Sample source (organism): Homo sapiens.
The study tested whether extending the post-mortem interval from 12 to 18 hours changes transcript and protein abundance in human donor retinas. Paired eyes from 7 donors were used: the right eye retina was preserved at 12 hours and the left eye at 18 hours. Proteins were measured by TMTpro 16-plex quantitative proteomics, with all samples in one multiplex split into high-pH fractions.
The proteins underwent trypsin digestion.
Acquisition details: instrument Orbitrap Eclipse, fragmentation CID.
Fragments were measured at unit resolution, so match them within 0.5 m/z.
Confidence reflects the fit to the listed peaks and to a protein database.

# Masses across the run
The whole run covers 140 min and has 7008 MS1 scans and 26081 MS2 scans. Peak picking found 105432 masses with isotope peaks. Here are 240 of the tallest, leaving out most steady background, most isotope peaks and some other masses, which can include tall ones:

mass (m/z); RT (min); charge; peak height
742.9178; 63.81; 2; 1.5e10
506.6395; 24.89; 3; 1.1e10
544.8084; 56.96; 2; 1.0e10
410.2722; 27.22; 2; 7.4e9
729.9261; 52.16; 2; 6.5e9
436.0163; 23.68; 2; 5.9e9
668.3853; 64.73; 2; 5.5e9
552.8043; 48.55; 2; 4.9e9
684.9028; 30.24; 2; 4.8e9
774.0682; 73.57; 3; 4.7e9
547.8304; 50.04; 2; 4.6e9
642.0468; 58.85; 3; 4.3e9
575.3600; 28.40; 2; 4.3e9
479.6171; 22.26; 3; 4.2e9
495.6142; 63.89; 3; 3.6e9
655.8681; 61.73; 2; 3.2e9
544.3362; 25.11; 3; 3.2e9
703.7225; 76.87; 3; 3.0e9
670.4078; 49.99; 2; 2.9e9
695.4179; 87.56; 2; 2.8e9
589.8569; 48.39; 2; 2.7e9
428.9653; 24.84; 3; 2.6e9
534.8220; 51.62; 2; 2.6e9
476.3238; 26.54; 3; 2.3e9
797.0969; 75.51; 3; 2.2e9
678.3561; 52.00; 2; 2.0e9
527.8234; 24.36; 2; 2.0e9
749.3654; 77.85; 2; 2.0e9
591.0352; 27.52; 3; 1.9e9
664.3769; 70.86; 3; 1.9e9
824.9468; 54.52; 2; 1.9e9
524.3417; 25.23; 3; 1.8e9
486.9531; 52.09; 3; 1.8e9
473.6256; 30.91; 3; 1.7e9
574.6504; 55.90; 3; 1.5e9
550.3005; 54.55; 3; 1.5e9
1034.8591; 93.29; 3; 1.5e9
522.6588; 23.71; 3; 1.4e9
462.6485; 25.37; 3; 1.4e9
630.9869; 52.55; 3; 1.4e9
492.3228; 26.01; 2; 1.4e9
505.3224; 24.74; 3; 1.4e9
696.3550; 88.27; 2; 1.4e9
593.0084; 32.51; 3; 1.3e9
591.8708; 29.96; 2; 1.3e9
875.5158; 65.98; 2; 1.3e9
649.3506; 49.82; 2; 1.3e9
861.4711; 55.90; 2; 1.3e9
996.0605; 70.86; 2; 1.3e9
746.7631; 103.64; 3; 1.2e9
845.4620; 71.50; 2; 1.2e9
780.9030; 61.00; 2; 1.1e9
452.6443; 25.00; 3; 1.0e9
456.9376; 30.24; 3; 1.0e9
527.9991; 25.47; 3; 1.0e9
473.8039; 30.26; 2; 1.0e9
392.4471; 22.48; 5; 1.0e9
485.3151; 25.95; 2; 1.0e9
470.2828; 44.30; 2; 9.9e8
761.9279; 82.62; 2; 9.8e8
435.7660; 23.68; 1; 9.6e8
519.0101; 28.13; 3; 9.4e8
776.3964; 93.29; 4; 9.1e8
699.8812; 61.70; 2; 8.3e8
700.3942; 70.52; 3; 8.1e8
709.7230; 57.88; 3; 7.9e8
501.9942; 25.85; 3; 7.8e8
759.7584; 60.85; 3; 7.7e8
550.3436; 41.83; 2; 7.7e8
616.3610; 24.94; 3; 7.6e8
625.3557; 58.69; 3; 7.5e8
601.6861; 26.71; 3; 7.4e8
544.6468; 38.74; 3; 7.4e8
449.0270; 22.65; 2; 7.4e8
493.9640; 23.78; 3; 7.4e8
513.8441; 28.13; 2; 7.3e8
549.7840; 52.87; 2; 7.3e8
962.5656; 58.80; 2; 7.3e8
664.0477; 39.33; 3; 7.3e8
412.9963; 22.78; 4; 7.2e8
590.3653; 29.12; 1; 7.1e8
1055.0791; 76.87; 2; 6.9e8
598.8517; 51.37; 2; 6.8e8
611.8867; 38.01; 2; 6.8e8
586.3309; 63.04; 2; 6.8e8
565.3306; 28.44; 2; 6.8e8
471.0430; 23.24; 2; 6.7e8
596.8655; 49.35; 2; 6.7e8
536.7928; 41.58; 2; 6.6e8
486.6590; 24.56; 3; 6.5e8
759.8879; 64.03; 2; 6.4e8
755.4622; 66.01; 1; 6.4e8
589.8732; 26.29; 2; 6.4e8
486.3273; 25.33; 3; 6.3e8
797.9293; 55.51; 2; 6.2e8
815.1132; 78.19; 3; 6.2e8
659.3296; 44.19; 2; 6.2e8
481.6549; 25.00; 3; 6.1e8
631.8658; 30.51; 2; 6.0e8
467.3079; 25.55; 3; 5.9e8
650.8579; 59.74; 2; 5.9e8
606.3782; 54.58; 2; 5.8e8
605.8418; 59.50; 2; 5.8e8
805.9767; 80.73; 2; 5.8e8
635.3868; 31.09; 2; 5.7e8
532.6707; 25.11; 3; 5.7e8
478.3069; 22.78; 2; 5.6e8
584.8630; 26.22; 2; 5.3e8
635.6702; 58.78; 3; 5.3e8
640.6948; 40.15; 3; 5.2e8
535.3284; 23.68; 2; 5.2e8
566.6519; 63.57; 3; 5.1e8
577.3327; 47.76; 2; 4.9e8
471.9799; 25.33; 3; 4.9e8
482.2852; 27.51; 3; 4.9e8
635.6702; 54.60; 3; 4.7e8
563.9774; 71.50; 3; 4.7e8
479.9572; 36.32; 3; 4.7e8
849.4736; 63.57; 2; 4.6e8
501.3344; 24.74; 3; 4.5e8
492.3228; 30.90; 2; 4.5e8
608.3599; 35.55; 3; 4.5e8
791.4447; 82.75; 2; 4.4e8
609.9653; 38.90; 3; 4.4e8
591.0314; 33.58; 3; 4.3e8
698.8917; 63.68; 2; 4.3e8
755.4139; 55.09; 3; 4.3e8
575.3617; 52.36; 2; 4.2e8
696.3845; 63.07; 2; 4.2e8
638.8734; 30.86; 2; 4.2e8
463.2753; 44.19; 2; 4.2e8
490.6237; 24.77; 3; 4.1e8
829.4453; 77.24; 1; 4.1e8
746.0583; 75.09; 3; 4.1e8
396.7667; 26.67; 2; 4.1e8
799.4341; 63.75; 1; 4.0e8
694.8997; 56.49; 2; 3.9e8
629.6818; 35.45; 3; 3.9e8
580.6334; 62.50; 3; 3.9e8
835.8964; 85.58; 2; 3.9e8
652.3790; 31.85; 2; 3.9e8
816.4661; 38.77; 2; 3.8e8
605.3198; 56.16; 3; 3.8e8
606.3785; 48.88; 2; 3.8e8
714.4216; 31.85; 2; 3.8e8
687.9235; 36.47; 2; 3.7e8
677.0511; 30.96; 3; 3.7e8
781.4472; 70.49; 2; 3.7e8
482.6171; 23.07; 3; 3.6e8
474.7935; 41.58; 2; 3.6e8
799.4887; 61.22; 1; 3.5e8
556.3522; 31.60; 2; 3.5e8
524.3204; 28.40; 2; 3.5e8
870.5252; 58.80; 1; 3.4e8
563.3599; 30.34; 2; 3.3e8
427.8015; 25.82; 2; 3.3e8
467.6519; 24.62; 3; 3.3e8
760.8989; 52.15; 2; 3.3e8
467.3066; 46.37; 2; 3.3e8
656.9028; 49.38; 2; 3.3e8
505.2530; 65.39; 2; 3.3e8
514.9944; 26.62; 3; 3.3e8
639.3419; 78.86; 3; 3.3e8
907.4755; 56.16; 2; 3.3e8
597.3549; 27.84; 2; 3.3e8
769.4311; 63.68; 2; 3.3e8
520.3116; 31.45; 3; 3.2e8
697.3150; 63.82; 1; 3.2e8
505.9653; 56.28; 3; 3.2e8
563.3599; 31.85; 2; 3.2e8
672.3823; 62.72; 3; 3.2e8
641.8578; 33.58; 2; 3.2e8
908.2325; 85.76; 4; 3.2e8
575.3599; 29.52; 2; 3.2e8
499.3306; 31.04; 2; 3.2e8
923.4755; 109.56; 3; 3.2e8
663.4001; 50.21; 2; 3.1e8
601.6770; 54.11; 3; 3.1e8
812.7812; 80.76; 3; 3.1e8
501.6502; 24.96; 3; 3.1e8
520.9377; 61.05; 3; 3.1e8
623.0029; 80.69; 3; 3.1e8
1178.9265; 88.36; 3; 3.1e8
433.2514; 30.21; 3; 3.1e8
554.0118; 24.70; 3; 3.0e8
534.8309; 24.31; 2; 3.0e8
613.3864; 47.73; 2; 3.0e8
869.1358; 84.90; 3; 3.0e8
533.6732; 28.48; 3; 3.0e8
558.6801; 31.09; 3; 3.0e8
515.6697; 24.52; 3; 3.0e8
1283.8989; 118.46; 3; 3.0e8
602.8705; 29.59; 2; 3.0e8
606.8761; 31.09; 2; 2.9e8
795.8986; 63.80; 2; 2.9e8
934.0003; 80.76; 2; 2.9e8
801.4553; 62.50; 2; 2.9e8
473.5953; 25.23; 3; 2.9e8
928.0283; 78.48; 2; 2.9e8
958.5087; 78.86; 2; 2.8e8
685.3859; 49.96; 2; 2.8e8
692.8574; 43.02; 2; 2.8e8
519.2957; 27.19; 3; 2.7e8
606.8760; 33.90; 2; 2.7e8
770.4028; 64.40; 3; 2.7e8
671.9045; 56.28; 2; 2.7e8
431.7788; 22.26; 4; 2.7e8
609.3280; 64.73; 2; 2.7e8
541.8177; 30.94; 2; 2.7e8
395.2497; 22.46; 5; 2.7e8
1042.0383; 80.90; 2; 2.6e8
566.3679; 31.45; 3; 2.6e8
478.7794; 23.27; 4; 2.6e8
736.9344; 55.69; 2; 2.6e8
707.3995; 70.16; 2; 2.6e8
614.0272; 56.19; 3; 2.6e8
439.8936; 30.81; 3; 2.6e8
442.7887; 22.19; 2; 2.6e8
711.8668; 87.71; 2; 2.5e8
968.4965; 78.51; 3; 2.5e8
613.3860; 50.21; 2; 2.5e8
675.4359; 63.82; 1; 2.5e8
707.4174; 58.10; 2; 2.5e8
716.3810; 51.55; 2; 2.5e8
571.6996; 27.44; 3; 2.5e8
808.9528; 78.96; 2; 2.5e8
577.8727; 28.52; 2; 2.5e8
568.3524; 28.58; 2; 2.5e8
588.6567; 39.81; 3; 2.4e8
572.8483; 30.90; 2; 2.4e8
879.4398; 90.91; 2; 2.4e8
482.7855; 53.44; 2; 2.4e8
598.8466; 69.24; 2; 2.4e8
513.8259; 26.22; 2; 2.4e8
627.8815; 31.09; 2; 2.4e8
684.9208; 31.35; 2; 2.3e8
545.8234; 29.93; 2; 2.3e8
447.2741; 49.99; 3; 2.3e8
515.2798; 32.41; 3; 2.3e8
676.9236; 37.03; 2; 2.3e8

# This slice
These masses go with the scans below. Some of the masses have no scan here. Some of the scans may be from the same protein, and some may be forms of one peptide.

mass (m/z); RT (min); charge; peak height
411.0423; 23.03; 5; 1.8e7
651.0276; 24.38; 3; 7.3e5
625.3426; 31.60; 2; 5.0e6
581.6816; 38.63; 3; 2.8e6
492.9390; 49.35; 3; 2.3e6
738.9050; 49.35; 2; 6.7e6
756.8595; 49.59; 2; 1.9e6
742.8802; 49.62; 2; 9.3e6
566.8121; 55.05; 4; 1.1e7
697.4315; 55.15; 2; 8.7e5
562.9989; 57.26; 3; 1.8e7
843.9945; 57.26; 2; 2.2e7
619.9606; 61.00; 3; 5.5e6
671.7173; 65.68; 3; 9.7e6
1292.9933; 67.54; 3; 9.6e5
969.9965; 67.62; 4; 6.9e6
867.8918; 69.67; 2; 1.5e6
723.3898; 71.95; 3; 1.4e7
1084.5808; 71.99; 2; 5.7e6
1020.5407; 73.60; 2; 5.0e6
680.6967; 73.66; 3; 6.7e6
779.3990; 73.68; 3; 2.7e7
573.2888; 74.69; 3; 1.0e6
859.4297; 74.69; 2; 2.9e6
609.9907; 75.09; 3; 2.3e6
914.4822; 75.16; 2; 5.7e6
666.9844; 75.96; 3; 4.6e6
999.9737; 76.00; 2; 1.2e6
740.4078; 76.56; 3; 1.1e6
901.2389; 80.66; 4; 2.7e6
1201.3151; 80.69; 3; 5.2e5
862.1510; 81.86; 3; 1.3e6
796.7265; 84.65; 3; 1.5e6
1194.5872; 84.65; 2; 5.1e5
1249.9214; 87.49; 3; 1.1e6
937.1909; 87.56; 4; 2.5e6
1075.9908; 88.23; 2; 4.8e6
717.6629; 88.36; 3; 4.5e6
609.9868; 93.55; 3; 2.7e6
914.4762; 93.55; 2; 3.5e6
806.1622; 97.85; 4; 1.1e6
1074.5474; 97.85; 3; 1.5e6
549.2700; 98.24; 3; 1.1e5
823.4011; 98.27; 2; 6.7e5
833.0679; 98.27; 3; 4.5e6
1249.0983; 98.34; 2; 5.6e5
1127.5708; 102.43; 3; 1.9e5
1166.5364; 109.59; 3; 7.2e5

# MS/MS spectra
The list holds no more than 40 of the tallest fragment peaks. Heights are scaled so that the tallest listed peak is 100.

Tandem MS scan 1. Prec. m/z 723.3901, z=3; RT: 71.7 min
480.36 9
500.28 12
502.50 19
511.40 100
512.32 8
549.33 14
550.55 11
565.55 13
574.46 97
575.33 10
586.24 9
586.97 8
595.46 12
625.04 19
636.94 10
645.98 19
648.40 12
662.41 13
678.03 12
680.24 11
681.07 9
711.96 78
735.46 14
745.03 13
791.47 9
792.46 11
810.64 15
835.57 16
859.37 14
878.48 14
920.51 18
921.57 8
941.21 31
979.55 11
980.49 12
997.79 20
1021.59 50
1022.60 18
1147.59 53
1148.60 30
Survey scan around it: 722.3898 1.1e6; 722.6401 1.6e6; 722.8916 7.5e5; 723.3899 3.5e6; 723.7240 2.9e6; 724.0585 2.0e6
Annotation: 549.33 y4 | 662.41 y5 +L | 791.47 y6 +E | 878.48 y7 +S | 979.55 y8 +T | 1147.59 y10 +PA | 574.46 y10++ | 625.04 y11++ +T | 648.40 b3 +(tmtpro)-TEL | 735.46 b4 +S | 792.46 b5 +G | 920.51 b6 +Q | 1021.59 b7 +T | 511.40 b7++ | 595.46 b9++ +PA | 645.98 b10++ +T | 810.64 b13++ +SEL | 941.21 b15++ +NF | 997.79 b16++ +L | 636.94 b10-H2O++ | 745.03 b12-H2O++ | 921.57 b6 isotope | 1022.60 b7 isotope | 1148.60 y10 isotope
Matches:
* (tmtpro)-TELSGQTPATSELNFLR, 99%
From: FERM domain-containing protein 5 (FRMD5, Q7Z6J6)

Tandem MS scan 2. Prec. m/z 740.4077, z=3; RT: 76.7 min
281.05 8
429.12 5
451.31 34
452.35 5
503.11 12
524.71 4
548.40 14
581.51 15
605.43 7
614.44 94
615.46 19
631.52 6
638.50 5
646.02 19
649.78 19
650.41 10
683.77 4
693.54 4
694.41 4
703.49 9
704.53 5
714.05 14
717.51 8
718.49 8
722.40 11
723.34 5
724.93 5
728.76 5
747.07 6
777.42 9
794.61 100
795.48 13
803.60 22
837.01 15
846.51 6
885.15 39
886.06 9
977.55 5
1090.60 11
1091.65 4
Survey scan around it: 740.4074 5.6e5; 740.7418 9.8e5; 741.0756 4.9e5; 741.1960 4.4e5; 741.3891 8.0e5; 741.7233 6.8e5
Annotation: 451.31 y1 +K(tmtpro) | 614.44 y2 +Y | 605.43 b4 | 718.49 b5 +L | 846.51 b6 +Q | 524.71 b8++ +SD | 581.51 b9++ +L | 646.02 b10++ +E | 703.49 b11++ +D | 747.07 b12++ +S | 803.60 b13++ +L | 885.15 b14++ +Y | 794.61 b13-H2O++ | 452.35 y1 isotope | 615.46 y2 isotope
Matches:
* (tmtpro)-SAAALQSDLEDSLYK(tmtpro), 90%
From: SRC kinase signaling inhibitor 1 (SRCIN1, Q9C0H9)

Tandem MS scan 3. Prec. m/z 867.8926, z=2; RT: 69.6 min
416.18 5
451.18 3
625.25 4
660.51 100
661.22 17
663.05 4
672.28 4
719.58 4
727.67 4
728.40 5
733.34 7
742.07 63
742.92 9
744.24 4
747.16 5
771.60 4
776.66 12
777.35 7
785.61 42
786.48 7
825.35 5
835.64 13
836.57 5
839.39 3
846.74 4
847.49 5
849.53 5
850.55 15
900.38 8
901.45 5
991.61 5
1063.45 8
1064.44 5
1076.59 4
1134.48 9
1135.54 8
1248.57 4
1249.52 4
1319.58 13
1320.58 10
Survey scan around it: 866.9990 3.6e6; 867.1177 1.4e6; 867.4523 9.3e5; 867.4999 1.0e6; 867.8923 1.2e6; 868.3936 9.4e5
Annotation: 416.18 y3 +YSF | 672.28 y6 +ANA | 900.38 b5 | 1063.45 b6 +Y | 1134.48 b7 +A | 1248.57 b8 +N | 1319.58 b9 +A | 901.45 b5 isotope | 1064.44 b6 isotope | 1135.54 b7 isotope | 1249.52 b8 isotope | 1320.58 b9 isotope
Matches:
* (tmtpro)-GTC(cam)NYYANAYSF, 90%
From: Collagen alpha-1(IV) chain (COL4A1, P02462)

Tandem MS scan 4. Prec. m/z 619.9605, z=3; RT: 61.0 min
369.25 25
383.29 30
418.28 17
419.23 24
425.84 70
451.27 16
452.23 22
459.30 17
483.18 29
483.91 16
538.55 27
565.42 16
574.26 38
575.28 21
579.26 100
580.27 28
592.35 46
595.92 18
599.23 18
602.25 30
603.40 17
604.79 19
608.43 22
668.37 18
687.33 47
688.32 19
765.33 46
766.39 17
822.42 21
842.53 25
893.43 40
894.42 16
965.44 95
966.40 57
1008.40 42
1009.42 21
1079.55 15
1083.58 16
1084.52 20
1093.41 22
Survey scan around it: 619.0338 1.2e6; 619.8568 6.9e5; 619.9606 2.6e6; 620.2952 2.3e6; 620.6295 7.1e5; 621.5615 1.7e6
Annotation: 459.30 y3 +FHR | 574.26 y4 +D | 687.33 y5 +L | 425.84 y6++ +Y | 965.44 y7 +N(deam) | 483.18 y7++ | 1093.41 y8 +Q | 419.23 b1 +(tmtpro)-N | 579.26 b2 +C(cam) | 765.33 b3 +W | 383.29 b3++ | 893.43 b4 +Q | 1008.40 b5 +N(deam) | 842.53 b10++ | 580.27 b2 isotope | 688.32 y5 isotope | 766.39 b3 isotope | 894.42 b4 isotope | 966.40 y7 isotope | 1009.42 b5 isotope
Matches:
* (tmtpro)-NC(cam)WQN(deam)YLDFHR, 98%
From: Cytochrome c oxidase subunit 6B1 (COX6B1, P14854)

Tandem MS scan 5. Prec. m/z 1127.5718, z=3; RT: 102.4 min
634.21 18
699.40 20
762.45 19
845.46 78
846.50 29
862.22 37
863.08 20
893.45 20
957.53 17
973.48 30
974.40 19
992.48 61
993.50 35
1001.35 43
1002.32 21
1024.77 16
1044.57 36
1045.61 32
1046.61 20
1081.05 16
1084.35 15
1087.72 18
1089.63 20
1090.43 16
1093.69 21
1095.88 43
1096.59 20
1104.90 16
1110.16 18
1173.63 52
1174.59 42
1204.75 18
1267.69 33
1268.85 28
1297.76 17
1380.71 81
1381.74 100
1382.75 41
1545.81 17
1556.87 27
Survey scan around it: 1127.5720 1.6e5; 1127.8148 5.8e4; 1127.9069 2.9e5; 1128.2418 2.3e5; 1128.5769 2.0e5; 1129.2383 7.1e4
Annotation: 845.46 y8 | 973.48 y9 +Q | 1044.57 y10 +A | 1173.63 y11 +E | 1545.81 y15 | 1001.35 y19++ | 762.45 b4 | 893.45 b5 +M | 992.48 b6 +V | 1267.69 b8 +QF | 1380.71 b9 +I | 1104.90 b17++ | 1204.75 b19++ +EA | 846.50 y8 isotope | 974.40 y9 isotope | 993.50 b6 isotope | 1174.59 y11 isotope
Matches:
* (tmtpro)-NVEDMVQFIN(deam)NILDGTVEAQGGDSILQR, 45%
* (tmtpro)-NVEDMVQFINN(deam)ILDGTVEAQGGDSILQR, 40%
From: Protein disulfide-isomerase TMX3 (TMX3, Q96JJ7)

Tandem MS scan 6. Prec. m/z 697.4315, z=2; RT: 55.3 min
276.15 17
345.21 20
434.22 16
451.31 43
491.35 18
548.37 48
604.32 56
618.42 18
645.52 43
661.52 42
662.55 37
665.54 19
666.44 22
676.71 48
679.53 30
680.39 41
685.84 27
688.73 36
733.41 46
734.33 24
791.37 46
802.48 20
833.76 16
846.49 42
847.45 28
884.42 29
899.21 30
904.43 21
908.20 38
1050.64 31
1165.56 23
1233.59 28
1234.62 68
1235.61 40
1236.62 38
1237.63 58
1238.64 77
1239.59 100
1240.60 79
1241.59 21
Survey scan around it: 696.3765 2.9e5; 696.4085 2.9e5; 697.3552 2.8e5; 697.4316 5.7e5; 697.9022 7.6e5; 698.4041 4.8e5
Annotation: 451.31 y1 +K(tmtpro) | 548.37 y2 +P | 661.52 y3 +L | 434.22 b1 +(tmtpro)-E | 618.42 b3 +LA | 733.41 b4 +D | 846.49 b5 +L | 688.73 parent-H2O++ | 734.33 b4 isotope
Matches:
* (tmtpro)-ELADLPK(tmtpro), 99%
From: U3 small nucleolar RNA-associated protein 14 homolog A (UTP14A, Q9BVJ6) (or a close relative)

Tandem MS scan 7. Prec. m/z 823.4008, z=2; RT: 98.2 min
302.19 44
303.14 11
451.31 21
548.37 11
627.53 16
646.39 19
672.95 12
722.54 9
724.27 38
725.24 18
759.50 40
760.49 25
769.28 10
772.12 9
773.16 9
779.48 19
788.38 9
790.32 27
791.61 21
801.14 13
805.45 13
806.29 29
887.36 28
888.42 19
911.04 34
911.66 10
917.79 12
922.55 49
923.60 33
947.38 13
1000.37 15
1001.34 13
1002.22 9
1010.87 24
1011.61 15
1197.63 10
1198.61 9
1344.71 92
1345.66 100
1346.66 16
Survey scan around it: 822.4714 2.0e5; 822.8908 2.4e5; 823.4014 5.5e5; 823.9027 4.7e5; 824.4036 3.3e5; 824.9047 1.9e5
Annotation: 302.19 y2 +PW | 724.27 y5 +DC(cam)M(ox) | 887.36 y6 +Y | 1000.37 y7 +L | 646.39 b3 +(tmtpro)-DLL | 759.50 b4 +L | 922.55 b5 +Y | 1197.63 b7 +DC(cam) | 1344.71 b8 +M(ox) | 725.24 y5 isotope | 760.49 b4 isotope | 888.42 y6 isotope | 923.60 b5 isotope
Matches:
* (tmtpro)-DLLLYDC(cam)M(ox)PW, 99%
From: Beta-2-syntrophin (SNTB2, Q13425)

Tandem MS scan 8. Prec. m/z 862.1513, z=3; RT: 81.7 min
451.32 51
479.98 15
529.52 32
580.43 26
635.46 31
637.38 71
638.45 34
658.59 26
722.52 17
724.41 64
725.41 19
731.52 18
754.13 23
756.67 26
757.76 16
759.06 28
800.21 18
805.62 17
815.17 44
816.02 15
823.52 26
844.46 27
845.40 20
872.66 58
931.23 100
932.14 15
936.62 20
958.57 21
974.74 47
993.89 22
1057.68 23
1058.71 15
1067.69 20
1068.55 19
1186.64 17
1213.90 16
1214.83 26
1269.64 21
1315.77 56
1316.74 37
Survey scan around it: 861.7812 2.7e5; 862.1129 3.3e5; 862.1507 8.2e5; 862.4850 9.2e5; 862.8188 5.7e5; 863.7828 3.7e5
Annotation: 451.32 y1 +K(tmtpro) | 580.43 y2 +E | 637.38 y3 +G | 724.41 y4 +S | 823.52 y5 +V | 1269.64 y9 | 635.46 y9++ | 958.57 b6 | 479.98 b6++ | 1057.68 b7 +V | 529.52 b7++ | 1186.64 b8 +E | 1315.77 b9 +E | 658.59 b9++ | 756.67 b11++ +PV | 800.21 b12++ +S | 931.23 b14++ +YV | 974.74 b15++ +S | 1067.69 b17++ +GE | 872.66 b13-H2O++ | 638.45 y3 isotope | 725.41 y4 isotope | 1058.71 b7 isotope | 1316.74 b9 isotope
Matches:
* (tmtpro)-VVNVEIVEEPVSYVSGEK(tmtpro), 99%
From: Synemin (SYNM, O15061)

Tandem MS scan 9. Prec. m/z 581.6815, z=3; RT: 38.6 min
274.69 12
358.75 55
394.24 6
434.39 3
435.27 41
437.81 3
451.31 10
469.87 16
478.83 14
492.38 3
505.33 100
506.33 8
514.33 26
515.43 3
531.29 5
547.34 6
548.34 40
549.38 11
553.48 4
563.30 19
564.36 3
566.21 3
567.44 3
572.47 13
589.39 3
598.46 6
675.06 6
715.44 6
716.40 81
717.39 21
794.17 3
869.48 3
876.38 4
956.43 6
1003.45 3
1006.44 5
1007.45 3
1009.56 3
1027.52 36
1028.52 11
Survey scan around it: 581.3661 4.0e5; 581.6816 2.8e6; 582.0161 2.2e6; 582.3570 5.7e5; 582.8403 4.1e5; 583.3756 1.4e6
Annotation: 451.31 y1 +K(tmtpro) | 548.34 y2 +P | 274.69 y2++ | 716.40 y4 +PA | 358.75 y4++ | 394.24 y5++ +A | 437.81 y6++ +S | 869.48 b5 | 435.27 b5++ | 956.43 b6 +S | 478.83 b6++ | 1027.52 b7 +A | 514.33 b7++ | 563.30 b8++ +P | 598.46 b9++ +A | 531.29 y2-NH3 | 469.87 b6-H2O++ | 1009.56 b7-H2O | 505.33 b7-H2O++ | 589.39 b9-H2O++ | 549.38 y2 isotope | 717.39 y4 isotope | 1028.52 b7 isotope
Matches:
* (ac)-PEPAK(tmtpro)SAPAPK(tmtpro), 99%
From: Histone H2B type 1-K (H2BC12, O60814) (or a close relative)

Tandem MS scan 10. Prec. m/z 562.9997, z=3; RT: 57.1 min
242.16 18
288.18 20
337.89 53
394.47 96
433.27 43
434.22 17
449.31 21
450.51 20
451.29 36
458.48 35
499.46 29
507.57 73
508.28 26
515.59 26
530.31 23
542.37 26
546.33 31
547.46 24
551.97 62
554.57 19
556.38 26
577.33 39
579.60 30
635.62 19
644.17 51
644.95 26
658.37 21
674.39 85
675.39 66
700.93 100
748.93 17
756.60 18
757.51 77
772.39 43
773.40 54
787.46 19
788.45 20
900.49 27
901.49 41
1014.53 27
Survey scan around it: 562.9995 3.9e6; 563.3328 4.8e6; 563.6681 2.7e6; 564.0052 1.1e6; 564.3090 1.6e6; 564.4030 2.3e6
Annotation: 288.18 y2 +LR | 530.31 y4 +EL | 658.37 y5 +Q | 772.39 y6 +N | 900.49 y7 +Q | 507.57 y8++ +L | 433.27 b1 +(tmtpro)-Q | 546.33 b2 +L | 674.39 b3 +Q | 787.46 b4 +L | 458.48 b5++ +Q | 515.59 b6++ +N | 579.60 b7++ +Q | 644.17 b8++ +E | 449.31 b5-H2O++ | 434.22 b1 isotope
Matches:
* (tmtpro)-QLQLQNQELLR, 99%
From: Sickle tail protein homolog (KIAA1217, Q5T5P2)

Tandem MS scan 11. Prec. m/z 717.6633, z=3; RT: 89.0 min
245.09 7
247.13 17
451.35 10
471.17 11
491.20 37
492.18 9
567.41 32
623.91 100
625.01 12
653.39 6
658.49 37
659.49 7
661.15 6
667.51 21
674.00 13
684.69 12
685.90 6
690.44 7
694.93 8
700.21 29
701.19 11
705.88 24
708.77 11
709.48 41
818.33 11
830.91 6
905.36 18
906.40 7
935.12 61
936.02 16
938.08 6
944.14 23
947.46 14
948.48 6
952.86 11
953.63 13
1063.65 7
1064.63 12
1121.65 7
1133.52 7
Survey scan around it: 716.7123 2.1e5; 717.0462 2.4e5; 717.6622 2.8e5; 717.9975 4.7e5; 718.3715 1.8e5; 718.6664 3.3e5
Annotation: 247.13 y2 +PM | 491.20 y4 +PM(ox) | 818.33 y7 +TPE | 905.36 y8 +S | 947.46 b5 | 1133.52 b6 +W | 567.41 b6++ | 623.91 b7++ +L | 667.51 b8++ +S | 830.91 b11++ +TPE | 952.86 b13++ +PM(ox) | 658.49 b8-H2O++ | 708.77 b9-H2O++ | 944.14 b13-H2O++ | 492.18 y4 isotope | 906.40 y8 isotope | 948.48 b5 isotope
Matches:
* (tmtpro)-NDYSYWLSTPEPM(ox)PM, 75%
* (tmtpro)-NDYSYWLSTPEP(ox)MPM, 10%
From: Collagen alpha-1(IV) chain (COL4A1, P02462) (or a close relative)

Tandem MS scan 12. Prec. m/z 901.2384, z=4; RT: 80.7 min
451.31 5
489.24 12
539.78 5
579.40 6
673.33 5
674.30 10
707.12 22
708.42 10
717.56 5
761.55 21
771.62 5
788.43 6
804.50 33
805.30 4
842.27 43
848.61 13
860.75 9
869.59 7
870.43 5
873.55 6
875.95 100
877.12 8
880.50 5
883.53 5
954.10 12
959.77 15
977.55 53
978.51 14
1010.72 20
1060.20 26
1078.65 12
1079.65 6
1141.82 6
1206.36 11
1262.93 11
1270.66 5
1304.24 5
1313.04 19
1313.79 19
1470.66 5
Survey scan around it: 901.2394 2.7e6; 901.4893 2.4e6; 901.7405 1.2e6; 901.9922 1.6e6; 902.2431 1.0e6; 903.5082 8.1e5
Annotation: 451.31 y1 +K(tmtpro) | 579.40 y2 +Q | 708.42 y3 +E | 880.50 y5 +TA | 977.55 y6 +P | 489.24 y6++ | 848.61 y12++ | 954.10 b12++ | 1010.72 b13++ +I | 1060.20 b14++ +V | 1141.82 b15++ +Y | 1206.36 b16++ +E | 1313.04 b18++ +LT | 761.55 y4-H2O | 1304.24 b18-H2O++ | 1078.65 y7 or b4 | 1262.93 y20++ or b17++ | 978.51 y6 isotope
Matches:
* (tmtpro)-K(tmtpro)PEDSPSDDDVLIVYELTPTAEQK(tmtpro), 99%
From: E3 SUMO-protein ligase RanBP2 (RANBP2, P49792)

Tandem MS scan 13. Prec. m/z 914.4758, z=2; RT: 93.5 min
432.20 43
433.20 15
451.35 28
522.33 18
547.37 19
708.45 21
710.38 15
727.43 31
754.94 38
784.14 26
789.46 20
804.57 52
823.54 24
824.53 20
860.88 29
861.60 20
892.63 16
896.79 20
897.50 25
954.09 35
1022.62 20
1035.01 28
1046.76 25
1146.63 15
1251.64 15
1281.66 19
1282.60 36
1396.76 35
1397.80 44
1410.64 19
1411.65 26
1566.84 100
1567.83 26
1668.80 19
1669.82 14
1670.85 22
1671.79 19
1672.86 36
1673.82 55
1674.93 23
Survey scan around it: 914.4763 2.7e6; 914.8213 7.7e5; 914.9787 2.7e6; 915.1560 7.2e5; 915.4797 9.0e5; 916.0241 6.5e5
Annotation: 432.20 y3 +AWR | 789.46 y6 +ELD | 1410.64 y11 | 710.38 b3 +(tmtpro)-IEY | 823.54 b4 +L | 1396.76 b9 | 892.63 b5-H2O | 547.37 b2 or y4 | 1281.66 y10 or b8 | 433.20 y3 isotope
Matches:
* (tmtpro)-IEYLSEELDAWR, 99%
From: WD repeat-containing protein 17 (WDR17, Q8IZU2)

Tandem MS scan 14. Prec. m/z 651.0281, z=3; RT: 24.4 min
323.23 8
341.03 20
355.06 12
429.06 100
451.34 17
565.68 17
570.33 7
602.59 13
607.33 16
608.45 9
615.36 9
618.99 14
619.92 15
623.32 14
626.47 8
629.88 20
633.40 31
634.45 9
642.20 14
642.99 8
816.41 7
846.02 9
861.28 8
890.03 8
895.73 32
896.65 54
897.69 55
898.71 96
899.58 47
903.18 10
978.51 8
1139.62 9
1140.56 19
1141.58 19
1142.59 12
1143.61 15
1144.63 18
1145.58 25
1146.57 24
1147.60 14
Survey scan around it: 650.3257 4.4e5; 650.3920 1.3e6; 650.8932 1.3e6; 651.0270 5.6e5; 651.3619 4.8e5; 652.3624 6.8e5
Annotation: 451.34 y1 +K(tmtpro) | 1139.62 b6 | 642.20 b8++ +SG | 1140.56 y9-NH3 | 633.40 b8-H2O++
Matches:
* (tmtpro)-K(tmtpro)GGC(cam)AGSGC(cam)GK(tmtpro), 30%
From: Collagen alpha-1(IV) chain (COL4A1, P02462), if the peptide is right

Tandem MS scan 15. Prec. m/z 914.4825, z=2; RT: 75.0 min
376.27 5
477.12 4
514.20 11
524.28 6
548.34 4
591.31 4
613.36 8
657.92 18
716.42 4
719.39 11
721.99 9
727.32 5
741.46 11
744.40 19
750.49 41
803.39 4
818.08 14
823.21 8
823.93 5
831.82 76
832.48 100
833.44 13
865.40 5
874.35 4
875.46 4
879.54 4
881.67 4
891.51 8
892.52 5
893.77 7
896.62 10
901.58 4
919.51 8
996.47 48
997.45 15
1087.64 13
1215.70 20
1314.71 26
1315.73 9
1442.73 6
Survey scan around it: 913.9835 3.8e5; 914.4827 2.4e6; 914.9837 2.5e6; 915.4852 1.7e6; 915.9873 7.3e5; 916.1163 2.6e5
Annotation: 514.20 y4 | 613.36 y5 +V | 741.46 y6 +Q | 996.47 y9 +SPA | 376.27 b1 +(tmtpro)-A | 591.31 b3 +TN | 719.39 b4 +Q | 832.48 b5 +I | 919.51 b6 +S | 1087.64 b8 +PA | 1215.70 b9 +Q | 1314.71 b10 +V | 1442.73 b11 +Q | 901.58 b6-H2O | 891.51 a6 | 833.44 b5 isotope | 997.45 y9 isotope | 1315.73 b10 isotope
Matches:
* (tmtpro)-ATNQISPAQVQGYF, 99%
From: Mitochondrial chaperone BCS1 (BCS1L, Q9Y276)

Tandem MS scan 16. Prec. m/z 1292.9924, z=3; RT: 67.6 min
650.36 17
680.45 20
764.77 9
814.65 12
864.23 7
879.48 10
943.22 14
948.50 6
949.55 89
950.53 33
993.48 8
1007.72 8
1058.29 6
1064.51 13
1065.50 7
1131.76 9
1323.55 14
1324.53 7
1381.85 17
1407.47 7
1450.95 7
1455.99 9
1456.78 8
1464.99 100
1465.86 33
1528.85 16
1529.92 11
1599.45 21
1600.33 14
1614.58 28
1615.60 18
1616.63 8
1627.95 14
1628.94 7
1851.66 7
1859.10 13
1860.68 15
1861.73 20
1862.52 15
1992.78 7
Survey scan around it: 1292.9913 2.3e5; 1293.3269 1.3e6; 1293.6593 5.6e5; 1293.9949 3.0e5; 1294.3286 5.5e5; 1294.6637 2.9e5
Annotation: 680.45 y3 +TQK(tmtpro) | 949.55 y6 +PGD | 1381.85 y7 +K(tmtpro) | 1528.85 y8 +F | 1627.95 y9 +V | 814.65 y9++ | 864.23 y10++ +V | 943.22 y12++ +GT | 1007.72 y13++ +E | 1058.29 y14++ +T | 1131.76 y15++ +F | 1407.47 y20++ | 1614.58 y25++ | 650.36 b3 +(tmtpro)-TED | 879.48 b6 +GTA | 993.48 b7 +N | 1064.51 b8 +A | 1323.55 b11 +GSD | 1992.78 b16 | 1464.99 b22++ | 1599.45 b25++ +PGD | 1455.99 b22-H2O++ | 950.53 y6 isotope | 1065.50 b8 isotope | 1324.53 b11 isotope | 1529.92 y8 isotope | 1628.94 y9 isotope
Matches:
* (tmtpro)-TEDGTANAGSDYEFTEGTVVFK(tmtpro)PGDTQK(tmtpro), 99%
From: Sodium/calcium exchanger 1 (SLC8A1, P32418)

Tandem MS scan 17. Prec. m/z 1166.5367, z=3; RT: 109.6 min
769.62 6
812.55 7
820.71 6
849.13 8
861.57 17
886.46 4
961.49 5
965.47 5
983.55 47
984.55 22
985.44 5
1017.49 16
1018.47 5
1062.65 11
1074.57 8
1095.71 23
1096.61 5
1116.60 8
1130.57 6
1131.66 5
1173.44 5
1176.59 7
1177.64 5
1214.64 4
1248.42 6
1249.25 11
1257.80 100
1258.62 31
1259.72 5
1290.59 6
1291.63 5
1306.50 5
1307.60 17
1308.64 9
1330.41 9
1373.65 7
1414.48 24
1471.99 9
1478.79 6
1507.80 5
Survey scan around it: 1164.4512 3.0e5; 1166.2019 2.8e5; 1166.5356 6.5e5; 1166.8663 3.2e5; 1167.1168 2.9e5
Annotation: 886.46 y8 | 983.55 y9 +P | 1130.57 y10 +F | 1373.65 y12 +DQ | 1214.64 b8 | 1478.79 b10 +TY | 861.57 b12++ +NE | 1062.65 b16++ | 1257.80 b19++ +DQF | 965.47 y9-H2O | 984.55 y9 isotope | 1131.66 y10 isotope
Matches:
* (tmtpro)-LTFTM(ox)GDQTYNEMGDVDQFPPPETWGSL selected as M+1, 85%
From: ADP-ribosylation factor-binding protein GGA1 (GGA1, Q9UJY5)

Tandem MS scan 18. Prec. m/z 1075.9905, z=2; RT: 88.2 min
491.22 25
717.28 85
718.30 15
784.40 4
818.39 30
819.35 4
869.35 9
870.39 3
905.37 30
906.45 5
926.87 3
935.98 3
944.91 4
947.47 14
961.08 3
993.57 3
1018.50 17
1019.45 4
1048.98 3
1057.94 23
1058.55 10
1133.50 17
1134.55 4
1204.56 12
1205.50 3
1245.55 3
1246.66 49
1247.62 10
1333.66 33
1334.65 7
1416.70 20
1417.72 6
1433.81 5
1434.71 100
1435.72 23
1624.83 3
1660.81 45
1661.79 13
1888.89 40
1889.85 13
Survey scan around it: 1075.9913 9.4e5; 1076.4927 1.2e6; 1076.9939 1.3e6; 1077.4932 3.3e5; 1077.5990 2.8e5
Annotation: 491.22 y4 | 717.28 y6 +PE | 818.39 y7 +T | 905.37 y8 +S | 1018.50 y9 +L | 1204.56 y10 +W | 784.40 b4 | 947.47 b5 +Y | 1133.50 b6 +W | 1246.66 b7 +L | 1333.66 b8 +S | 1434.71 b9 +T | 1660.81 b11 +PE | 1888.89 b13 +PM | 1416.70 b9-H2O | 718.30 y6 isotope | 819.35 y7 isotope | 906.45 y8 isotope | 1019.45 y9 isotope | 1134.55 b6 isotope | 1205.50 y10 isotope | 1247.62 b7 isotope | 1334.65 b8 isotope | 1435.72 b9 isotope | 1661.79 b11 isotope | 1889.85 b13 isotope
Matches:
* (tmtpro)-NDYSYWLSTPEPMPM(ox), 98%
From: Collagen alpha-1(IV) chain (COL4A1, P02462) (or a close relative)

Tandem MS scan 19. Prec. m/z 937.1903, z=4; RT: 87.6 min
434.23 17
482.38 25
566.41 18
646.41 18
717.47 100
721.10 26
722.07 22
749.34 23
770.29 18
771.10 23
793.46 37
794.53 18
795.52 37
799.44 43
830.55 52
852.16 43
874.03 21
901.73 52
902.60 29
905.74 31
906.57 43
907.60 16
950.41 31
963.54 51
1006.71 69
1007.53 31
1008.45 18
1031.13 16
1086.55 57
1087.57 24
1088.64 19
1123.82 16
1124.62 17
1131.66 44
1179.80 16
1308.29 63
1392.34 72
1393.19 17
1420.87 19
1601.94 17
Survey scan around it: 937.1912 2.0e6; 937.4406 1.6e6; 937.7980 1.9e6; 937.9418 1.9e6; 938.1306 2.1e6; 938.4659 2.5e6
Annotation: 717.47 y15++ | 830.55 y17++ +PE | 874.03 y18++ +S | 1031.13 y21++ +AWG | 1308.29 y26++ | 1392.34 y28++ +PA | 1420.87 y29++ +G | 434.23 b1 +(tmtpro)-E | 646.41 b3 +VI | 793.46 b4 +F | 906.57 b5 +L | 963.54 b6 +G | 482.38 b6++ | 1131.66 b8 +PA | 566.41 b8++ | 794.53 b4 isotope | 907.60 b5 isotope
Matches:
* (tmtpro)-EVIFLGPAPAC(cam)PEAWGSPEPGPAESSADMDGSGR, 90%
From: Synemin (SYNM, O15061)

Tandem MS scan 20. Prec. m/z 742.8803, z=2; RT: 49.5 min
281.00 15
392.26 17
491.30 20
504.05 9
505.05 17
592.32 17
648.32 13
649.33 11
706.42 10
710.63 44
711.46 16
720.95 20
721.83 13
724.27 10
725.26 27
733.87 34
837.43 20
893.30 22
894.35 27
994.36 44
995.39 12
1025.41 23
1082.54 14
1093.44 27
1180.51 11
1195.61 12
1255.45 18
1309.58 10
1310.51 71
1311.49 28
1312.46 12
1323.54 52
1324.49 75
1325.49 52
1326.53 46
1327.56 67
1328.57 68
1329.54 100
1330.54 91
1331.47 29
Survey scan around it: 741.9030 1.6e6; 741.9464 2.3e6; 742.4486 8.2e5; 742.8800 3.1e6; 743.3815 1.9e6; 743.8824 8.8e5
Annotation: 648.32 y6 | 893.30 y9 +GGM | 994.36 y10 +T | 1093.44 y11 +V | 392.26 b1 +(tmtpro)-S | 491.30 b2 +V | 592.32 b3 +T | 649.33 b4 +G | 706.42 b5 +G | 837.43 b6 +M | 894.35 b7 +G | 1025.41 b8 +M | 1082.54 b9 +G | 1195.61 b10 +L | 1310.51 b11 +D | 733.87 parent-H2O++ | 995.39 y10 isotope | 1311.49 b11 isotope
Matches:
* (tmtpro)-SVTGGMGMGLDR, 99%
From: Myelin expression factor 2 (MYEF2, Q9P2K5)

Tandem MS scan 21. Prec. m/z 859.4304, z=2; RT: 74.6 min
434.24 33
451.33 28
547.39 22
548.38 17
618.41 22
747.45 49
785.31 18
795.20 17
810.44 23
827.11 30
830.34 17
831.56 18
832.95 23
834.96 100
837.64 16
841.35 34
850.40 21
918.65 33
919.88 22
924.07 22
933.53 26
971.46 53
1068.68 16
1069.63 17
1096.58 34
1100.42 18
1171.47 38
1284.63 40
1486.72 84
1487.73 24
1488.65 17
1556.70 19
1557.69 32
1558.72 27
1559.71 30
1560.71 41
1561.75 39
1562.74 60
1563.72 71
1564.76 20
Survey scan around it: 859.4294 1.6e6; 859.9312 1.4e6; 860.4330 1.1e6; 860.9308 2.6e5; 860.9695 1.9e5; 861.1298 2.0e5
Annotation: 785.31 y6 | 971.46 y7 +W | 1100.42 y8 +E | 1171.47 y9 +A | 1284.63 y10 +L | 434.24 b1 +(tmtpro)-E | 547.39 b2 +L | 618.41 b3 +A | 747.45 b4 +E | 933.53 b5 +W | 1096.58 b6 +Y | 1486.72 b9 +FQD | 850.40 parent-H2O++ | 1487.73 b9 isotope
Matches:
* (tmtpro)-ELAEWYFQDGR, 99%
From: WD repeat-containing protein 17 (WDR17, Q8IZU2)

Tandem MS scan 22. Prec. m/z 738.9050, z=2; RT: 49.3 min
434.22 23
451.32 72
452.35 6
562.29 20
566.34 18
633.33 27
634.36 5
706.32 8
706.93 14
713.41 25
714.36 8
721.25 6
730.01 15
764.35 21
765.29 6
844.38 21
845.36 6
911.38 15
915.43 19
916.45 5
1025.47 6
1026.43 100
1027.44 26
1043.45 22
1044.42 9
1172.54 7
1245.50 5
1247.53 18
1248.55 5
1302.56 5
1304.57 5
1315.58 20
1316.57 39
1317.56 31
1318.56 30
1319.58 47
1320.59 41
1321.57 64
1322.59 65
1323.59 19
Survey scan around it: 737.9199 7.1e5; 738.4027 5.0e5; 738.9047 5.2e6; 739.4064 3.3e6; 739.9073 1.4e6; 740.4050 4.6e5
Annotation: 451.32 y1 +K(tmtpro) | 566.34 y2 +D | 713.41 y3 +F | 844.38 y4 +M | 915.43 y5 +A | 1043.45 y6 +Q | 434.22 b1 +(tmtpro)-E | 562.29 b2 +Q | 633.33 b3 +A | 764.35 b4 +M | 911.38 b5 +F | 1026.43 b6 +D | 1025.47 y6-H2O | 730.01 parent-H2O++ | 452.35 y1 isotope | 634.36 b3 isotope | 714.36 y3 isotope | 765.29 b4 isotope | 845.36 y4 isotope | 916.45 y5 isotope | 1027.44 b6 isotope | 1044.42 y6 isotope
Matches:
* (tmtpro)-EQAMFDK(tmtpro), 99%
From: Synemin (SYNM, O15061)

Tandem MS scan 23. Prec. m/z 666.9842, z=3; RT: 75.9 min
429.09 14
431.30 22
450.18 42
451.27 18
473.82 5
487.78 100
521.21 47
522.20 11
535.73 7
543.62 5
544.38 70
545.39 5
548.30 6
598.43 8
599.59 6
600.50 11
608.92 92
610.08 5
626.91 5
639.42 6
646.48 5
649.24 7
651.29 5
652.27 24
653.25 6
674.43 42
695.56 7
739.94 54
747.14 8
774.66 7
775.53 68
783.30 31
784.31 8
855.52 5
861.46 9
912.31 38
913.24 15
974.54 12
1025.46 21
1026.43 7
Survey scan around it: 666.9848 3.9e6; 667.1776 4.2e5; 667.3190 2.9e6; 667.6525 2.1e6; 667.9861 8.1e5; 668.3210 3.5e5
Annotation: 450.18 y3 +C(cam)DR | 521.21 y4 +A | 652.27 y5 +M | 783.30 y6 +M | 912.31 y7 +E | 1025.46 y8 +L | 626.91 y10++ +NL | 861.46 b6 | 431.30 b6++ | 974.54 b7 +L | 487.78 b7++ | 544.38 b8++ +L | 608.92 b9++ +E | 674.43 b10++ +M | 739.94 b11++ +M | 775.53 b12++ +A | 855.52 b13++ +C(cam) | 522.20 y4 isotope | 653.25 y5 isotope | 784.31 y6 isotope | 913.24 y7 isotope | 1026.43 y8 isotope
Matches:
* (tmtpro)-GEAGQNLLEMMAC(cam)DR, 99%
From: E3 SUMO-protein ligase RanBP2 (RANBP2, P49792) (or a close relative)

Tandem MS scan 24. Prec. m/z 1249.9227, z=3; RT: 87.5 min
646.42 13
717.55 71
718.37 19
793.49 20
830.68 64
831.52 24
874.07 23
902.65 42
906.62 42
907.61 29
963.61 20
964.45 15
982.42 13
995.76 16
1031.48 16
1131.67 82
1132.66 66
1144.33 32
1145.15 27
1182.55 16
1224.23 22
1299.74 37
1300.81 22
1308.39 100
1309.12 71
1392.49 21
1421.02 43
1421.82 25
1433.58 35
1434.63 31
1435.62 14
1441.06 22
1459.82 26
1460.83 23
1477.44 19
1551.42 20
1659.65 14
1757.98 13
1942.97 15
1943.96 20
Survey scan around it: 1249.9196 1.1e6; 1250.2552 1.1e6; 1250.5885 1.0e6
Annotation: 982.42 y10 | 1182.55 y12 +AE | 1433.58 y15 +PGP | 717.55 y15++ | 1659.65 y17 +PE | 830.68 y17++ | 874.07 y18++ +S | 902.65 y19++ +G | 995.76 y20++ +W | 1144.33 y23++ +PEA | 1224.23 y24++ +C(cam) | 1308.39 y26++ +PA | 1392.49 y28++ +PA | 1421.02 y29++ +G | 1477.44 y30++ +L | 646.42 b3 +(tmtpro)-EVI | 793.49 b4 +F | 906.62 b5 +L | 963.61 b6 +G | 1131.67 b8 +PA | 1299.74 b10 +PA | 1459.82 b11 +C(cam) | 1942.97 b15 | 1757.98 b32++ | 1309.12 b23-H2O++ | 907.61 b5 isotope | 964.45 b6 isotope | 1132.66 b8 isotope | 1300.81 b10 isotope | 1434.63 y15 isotope | 1460.83 b11 isotope | 1943.96 b15 isotope
Matches:
* (tmtpro)-EVIFLGPAPAC(cam)PEAWGSPEPGPAESSADMDGSGR selected as M+2, 90%
From: Synemin (SYNM, O15061)

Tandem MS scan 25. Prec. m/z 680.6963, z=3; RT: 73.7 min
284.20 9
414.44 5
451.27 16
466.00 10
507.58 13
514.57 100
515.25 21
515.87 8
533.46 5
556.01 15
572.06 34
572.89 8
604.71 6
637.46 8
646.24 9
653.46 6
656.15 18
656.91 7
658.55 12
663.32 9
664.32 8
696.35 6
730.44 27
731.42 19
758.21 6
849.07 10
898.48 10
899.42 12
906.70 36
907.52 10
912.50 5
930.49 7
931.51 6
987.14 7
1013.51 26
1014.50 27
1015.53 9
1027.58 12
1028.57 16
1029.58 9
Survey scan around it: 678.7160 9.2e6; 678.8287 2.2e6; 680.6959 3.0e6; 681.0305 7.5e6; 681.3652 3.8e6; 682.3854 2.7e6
Annotation: 930.49 y8 | 466.00 y8++ | 1027.58 y9 +P | 514.57 y9++ | 572.06 y10++ +D | 656.15 y12++ +PA | 284.20 b2++ +(tmtpro)-VY | 730.44 b3 +Y | 898.48 b5 +PA | 1013.51 b6 +D | 556.01 b7++ +P | 604.71 b8++ +P | 912.50 y8-H2O
Matches:
* (tmtpro)-VYYPADPPPYIDGIR, 90%
From: Calpain-7 (CAPN7, Q9Y6W3)

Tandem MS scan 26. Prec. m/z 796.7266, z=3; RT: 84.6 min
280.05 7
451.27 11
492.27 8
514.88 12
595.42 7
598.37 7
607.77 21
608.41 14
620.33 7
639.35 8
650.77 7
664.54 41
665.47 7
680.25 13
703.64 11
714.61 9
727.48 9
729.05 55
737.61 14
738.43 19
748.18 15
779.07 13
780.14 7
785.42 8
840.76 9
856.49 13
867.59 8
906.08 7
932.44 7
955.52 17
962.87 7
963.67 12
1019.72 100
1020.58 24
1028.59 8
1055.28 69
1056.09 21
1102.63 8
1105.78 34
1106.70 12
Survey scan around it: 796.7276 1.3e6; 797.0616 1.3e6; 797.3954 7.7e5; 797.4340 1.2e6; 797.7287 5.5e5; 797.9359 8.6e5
Annotation: 280.05 y2 +TC(cam) | 932.44 y8 | 1028.59 b6 | 514.88 b6++ | 607.77 b7++ +W | 664.54 b8++ +L | 729.05 b9++ +E | 906.08 b12++ +QPE | 962.87 b13++ +N | 1019.72 b14++ +I | 1055.28 b15++ +A | 1105.78 b16++ +T
Matches:
* (tmtpro)-NIDHMLWLEQPENIATC(cam), 99%
From: Putative peptidyl-tRNA hydrolase PTRHD1 (PTRHD1, Q6GMV3)

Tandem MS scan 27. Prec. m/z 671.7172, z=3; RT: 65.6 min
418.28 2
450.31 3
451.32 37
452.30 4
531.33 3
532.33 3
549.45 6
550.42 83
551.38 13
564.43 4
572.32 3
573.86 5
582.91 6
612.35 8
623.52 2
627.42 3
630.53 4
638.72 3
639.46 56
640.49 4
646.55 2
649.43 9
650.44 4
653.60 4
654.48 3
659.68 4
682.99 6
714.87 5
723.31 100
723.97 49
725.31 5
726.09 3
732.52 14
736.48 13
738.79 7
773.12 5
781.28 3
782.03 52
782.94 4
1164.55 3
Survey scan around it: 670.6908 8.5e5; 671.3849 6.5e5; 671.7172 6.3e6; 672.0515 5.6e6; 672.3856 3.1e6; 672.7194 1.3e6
Annotation: 451.32 y1 +K(tmtpro) | 550.42 y2 +V | 649.43 y3 +V | 736.48 y4 +S | 418.28 b1 +(tmtpro)-I | 531.33 b2 +I | 646.55 b3 +D | 1164.55 b8 | 582.91 b8++ | 639.46 b9++ +L | 682.99 b10++ +S | 732.52 b11++ +V | 782.03 b12++ +V | 723.31 b11-H2O++ | 452.30 y1 isotope | 551.38 y2 isotope | 650.44 y3 isotope
Matches:
* (tmtpro)-IIDDSDSNLSVVK(tmtpro), 65%
* (tmtpro)-ILDDSDSNLSVVK(tmtpro), 35%
From: E3 SUMO-protein ligase RanBP2 (RANBP2, P49792) (or a close relative)

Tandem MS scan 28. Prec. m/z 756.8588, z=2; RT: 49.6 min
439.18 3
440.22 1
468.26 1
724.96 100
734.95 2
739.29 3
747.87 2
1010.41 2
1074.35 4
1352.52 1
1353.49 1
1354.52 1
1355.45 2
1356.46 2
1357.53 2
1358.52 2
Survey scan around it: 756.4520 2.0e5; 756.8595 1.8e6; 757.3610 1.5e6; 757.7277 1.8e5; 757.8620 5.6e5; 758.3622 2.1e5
Annotation: 439.18 y3 +TYR | 468.26 b1 +(tmtpro)-Y | 1074.35 b6
Matches:
* (tmtpro)-YM(ox)WGTDTYR, 90%
From: Ubiquitin conjugation factor E4 A (UBE4A, Q14139)

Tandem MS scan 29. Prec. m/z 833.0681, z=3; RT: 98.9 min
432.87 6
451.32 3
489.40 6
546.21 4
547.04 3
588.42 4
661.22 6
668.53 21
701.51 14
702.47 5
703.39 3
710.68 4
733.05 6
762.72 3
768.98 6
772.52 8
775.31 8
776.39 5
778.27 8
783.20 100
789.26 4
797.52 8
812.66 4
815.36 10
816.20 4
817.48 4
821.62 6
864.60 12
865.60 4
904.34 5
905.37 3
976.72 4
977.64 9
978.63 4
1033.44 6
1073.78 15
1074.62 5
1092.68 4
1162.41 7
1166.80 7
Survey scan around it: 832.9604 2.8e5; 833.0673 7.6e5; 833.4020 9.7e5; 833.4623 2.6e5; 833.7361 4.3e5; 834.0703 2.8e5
Annotation: 546.21 y4 | 661.22 y5 +D | 775.31 y6 +N | 904.34 y7 +E | 1033.44 y8 +E | 1162.41 y9 +E | 817.48 y13++ | 588.42 b3 +(tmtpro)-VAL | 701.51 b4 +L | 864.60 b5 +Y | 977.64 b6 +L | 1092.68 b7 +D | 668.53 b9++ +NE | 733.05 b10++ +E | 797.52 b11++ +E | 1073.78 b16++ | 1166.80 b17++ +W | 702.47 b4 isotope | 776.39 y6 isotope | 865.60 b5 isotope | 905.37 y7 isotope | 978.63 b6 isotope
Matches:
* (tmtpro)-VALLYLDNEEEENDGHWF, 99%
From: Synemin (SYNM, O15061)

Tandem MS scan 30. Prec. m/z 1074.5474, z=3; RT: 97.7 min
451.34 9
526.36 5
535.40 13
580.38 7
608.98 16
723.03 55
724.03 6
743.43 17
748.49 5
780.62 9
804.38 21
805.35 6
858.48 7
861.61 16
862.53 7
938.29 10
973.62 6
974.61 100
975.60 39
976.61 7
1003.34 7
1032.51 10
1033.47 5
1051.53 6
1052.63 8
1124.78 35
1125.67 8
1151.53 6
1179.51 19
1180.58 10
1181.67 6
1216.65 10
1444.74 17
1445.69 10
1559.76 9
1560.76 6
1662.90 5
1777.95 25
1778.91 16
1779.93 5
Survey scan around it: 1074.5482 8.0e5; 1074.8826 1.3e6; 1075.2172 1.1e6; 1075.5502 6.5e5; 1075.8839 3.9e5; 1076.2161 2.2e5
Annotation: 451.34 y1 +K(tmtpro) | 580.38 y2 +E | 743.43 y3 +Y | 858.48 y4 +D | 535.40 y6++ +PN | 1216.65 y7 +F | 608.98 y7++ | 1444.74 y9 +PM | 723.03 y9++ | 1559.76 y10 +D | 780.62 y10++ | 1124.78 y16++ | 748.49 b5 | 861.61 b6 +L | 974.61 b7 +I | 1662.90 b13 | 1777.95 b14 +D | 938.29 b15++ +P | 1051.53 y6-H2O | 1052.63 y6-NH3 | 862.53 b6 isotope | 975.60 b7 isotope | 1445.69 y9 isotope | 1560.76 y10 isotope | 1778.91 b14 isotope
Matches:
* (tmtpro)-SAGEVLIPLADEYDPMFPNDYEK(tmtpro), 99%
From: Splicing factor 45 (RBM17, Q96I25)

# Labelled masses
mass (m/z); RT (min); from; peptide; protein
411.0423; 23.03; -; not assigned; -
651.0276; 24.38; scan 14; (tmtpro)-K(tmtpro)GGC(cam)AGSGC(cam)GK(tmtpro) (only a guess); COL4A1, if the peptide is right
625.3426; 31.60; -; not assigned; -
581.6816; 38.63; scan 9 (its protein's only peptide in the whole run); (ac)-PEPAK(tmtpro)SAPAPK(tmtpro); H2BC12 (or a close relative) (rests on one peptide)
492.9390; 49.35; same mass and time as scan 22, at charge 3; (tmtpro)-EQAMFDK(tmtpro); SYNM
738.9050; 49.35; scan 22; (tmtpro)-EQAMFDK(tmtpro); SYNM
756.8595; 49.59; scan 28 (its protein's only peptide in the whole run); (tmtpro)-YM(ox)WGTDTYR; UBE4A (rests on one peptide)
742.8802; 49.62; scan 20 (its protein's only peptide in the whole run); (tmtpro)-SVTGGMGMGLDR; MYEF2 (rests on one peptide)
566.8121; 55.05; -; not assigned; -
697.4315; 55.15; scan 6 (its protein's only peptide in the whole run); (tmtpro)-ELADLPK(tmtpro); UTP14A (or a close relative) (rests on one peptide)
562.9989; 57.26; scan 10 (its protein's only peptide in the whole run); (tmtpro)-QLQLQNQELLR; KIAA1217 (rests on one peptide)
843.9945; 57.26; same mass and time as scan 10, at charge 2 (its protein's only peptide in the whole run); (tmtpro)-QLQLQNQELLR; KIAA1217 (rests on one peptide)
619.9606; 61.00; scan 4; (tmtpro)-NC(cam)WQN(deam)YLDFHR; COX6B1
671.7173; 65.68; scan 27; (tmtpro)-IIDDSDSNLSVVK(tmtpro) (I or L uncertain); RANBP2 (or a close relative)
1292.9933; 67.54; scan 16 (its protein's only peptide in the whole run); (tmtpro)-TEDGTANAGSDYEFTEGTVVFK(tmtpro)PGDTQK(tmtpro); SLC8A1 (rests on one peptide)
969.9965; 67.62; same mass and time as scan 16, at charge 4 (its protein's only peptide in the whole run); (tmtpro)-TEDGTANAGSDYEFTEGTVVFK(tmtpro)PGDTQK(tmtpro); SLC8A1 (rests on one peptide)
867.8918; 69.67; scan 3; (tmtpro)-GTC(cam)NYYANAYSF; COL4A1
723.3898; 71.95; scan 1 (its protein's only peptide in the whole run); (tmtpro)-TELSGQTPATSELNFLR; FRMD5 (rests on one peptide)
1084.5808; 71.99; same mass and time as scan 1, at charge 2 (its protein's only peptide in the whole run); (tmtpro)-TELSGQTPATSELNFLR; FRMD5 (rests on one peptide)
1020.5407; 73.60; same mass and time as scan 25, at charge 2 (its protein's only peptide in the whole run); (tmtpro)-VYYPADPPPYIDGIR; CAPN7 (rests on one peptide)
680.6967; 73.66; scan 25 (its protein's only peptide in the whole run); (tmtpro)-VYYPADPPPYIDGIR; CAPN7 (rests on one peptide)
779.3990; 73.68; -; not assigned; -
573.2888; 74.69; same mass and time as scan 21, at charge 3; (tmtpro)-ELAEWYFQDGR; WDR17
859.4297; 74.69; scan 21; (tmtpro)-ELAEWYFQDGR; WDR17
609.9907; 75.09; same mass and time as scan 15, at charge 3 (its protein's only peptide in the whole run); (tmtpro)-ATNQISPAQVQGYF; BCS1L (rests on one peptide)
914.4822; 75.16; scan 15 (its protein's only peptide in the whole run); (tmtpro)-ATNQISPAQVQGYF; BCS1L (rests on one peptide)
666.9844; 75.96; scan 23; (tmtpro)-GEAGQNLLEMMAC(cam)DR; RANBP2 (or a close relative)
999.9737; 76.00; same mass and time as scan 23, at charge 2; (tmtpro)-GEAGQNLLEMMAC(cam)DR; RANBP2 (or a close relative)
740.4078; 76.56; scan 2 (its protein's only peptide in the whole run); (tmtpro)-SAAALQSDLEDSLYK(tmtpro); SRCIN1 (rests on one peptide)
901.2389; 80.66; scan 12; (tmtpro)-K(tmtpro)PEDSPSDDDVLIVYELTPTAEQK(tmtpro); RANBP2
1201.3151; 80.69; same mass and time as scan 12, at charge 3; (tmtpro)-K(tmtpro)PEDSPSDDDVLIVYELTPTAEQK(tmtpro); RANBP2
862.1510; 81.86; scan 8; (tmtpro)-VVNVEIVEEPVSYVSGEK(tmtpro); SYNM
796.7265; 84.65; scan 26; (tmtpro)-NIDHMLWLEQPENIATC(cam); PTRHD1
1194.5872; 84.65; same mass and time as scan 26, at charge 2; (tmtpro)-NIDHMLWLEQPENIATC(cam); PTRHD1
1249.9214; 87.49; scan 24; (tmtpro)-EVIFLGPAPAC(cam)PEAWGSPEPGPAESSADMDGSGR selected as M+2; SYNM
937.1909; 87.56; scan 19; (tmtpro)-EVIFLGPAPAC(cam)PEAWGSPEPGPAESSADMDGSGR; SYNM
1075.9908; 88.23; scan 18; (tmtpro)-NDYSYWLSTPEPMPM(ox); COL4A1 (or a close relative)
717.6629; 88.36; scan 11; (tmtpro)-NDYSYWLSTPEPM(ox)PM (site uncertain); COL4A1 (or a close relative)
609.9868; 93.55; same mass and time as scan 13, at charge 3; (tmtpro)-IEYLSEELDAWR; WDR17
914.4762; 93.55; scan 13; (tmtpro)-IEYLSEELDAWR; WDR17
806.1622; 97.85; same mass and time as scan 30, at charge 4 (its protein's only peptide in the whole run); (tmtpro)-SAGEVLIPLADEYDPMFPNDYEK(tmtpro); RBM17 (rests on one peptide)
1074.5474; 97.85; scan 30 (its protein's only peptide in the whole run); (tmtpro)-SAGEVLIPLADEYDPMFPNDYEK(tmtpro); RBM17 (rests on one peptide)
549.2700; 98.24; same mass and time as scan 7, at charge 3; (tmtpro)-DLLLYDC(cam)M(ox)PW; SNTB2
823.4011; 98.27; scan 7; (tmtpro)-DLLLYDC(cam)M(ox)PW; SNTB2
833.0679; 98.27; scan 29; (tmtpro)-VALLYLDNEEEENDGHWF; SYNM
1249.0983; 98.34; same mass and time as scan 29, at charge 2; (tmtpro)-VALLYLDNEEEENDGHWF; SYNM
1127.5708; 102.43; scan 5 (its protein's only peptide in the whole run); (tmtpro)-NVEDMVQFIN(deam)NILDGTVEAQGGDSILQR (site uncertain); TMX3 (rests on one peptide)
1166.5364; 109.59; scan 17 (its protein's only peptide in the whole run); (tmtpro)-LTFTM(ox)GDQTYNEMGDVDQFPPPETWGSL selected as M+1; GGA1 (rests on one peptide)

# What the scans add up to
- Scans 3, 11 and 18: 2 peptides of Collagen alpha-1(IV) chain (COL4A1, P02462). These scans cover residues 1517-1531 and 1620-1631 of its 1669 residues. 1 of the peptides could also come from a close relative. Scan 14 may belong here too.
- Scans 8, 19, 22, 24 and 29: 4 peptides of Synemin (SYNM, O15061). These scans cover residues 743-760, 1186-1219, 1522-1528 and 1548-1565 of its 1565 residues.
- Scans 12, 23 and 27: 3 peptides of E3 SUMO-protein ligase RanBP2 (RANBP2, P49792). These scans cover residues 336-350, 721-733 and 2622-2645 of its 3224 residues. 2 of the peptides could also come from a close relative.
- Scans 13 and 21: 2 peptides of WD repeat-containing protein 17 (WDR17, Q8IZU2). These scans cover residues 949-959 and 1203-1214 of its 1322 residues.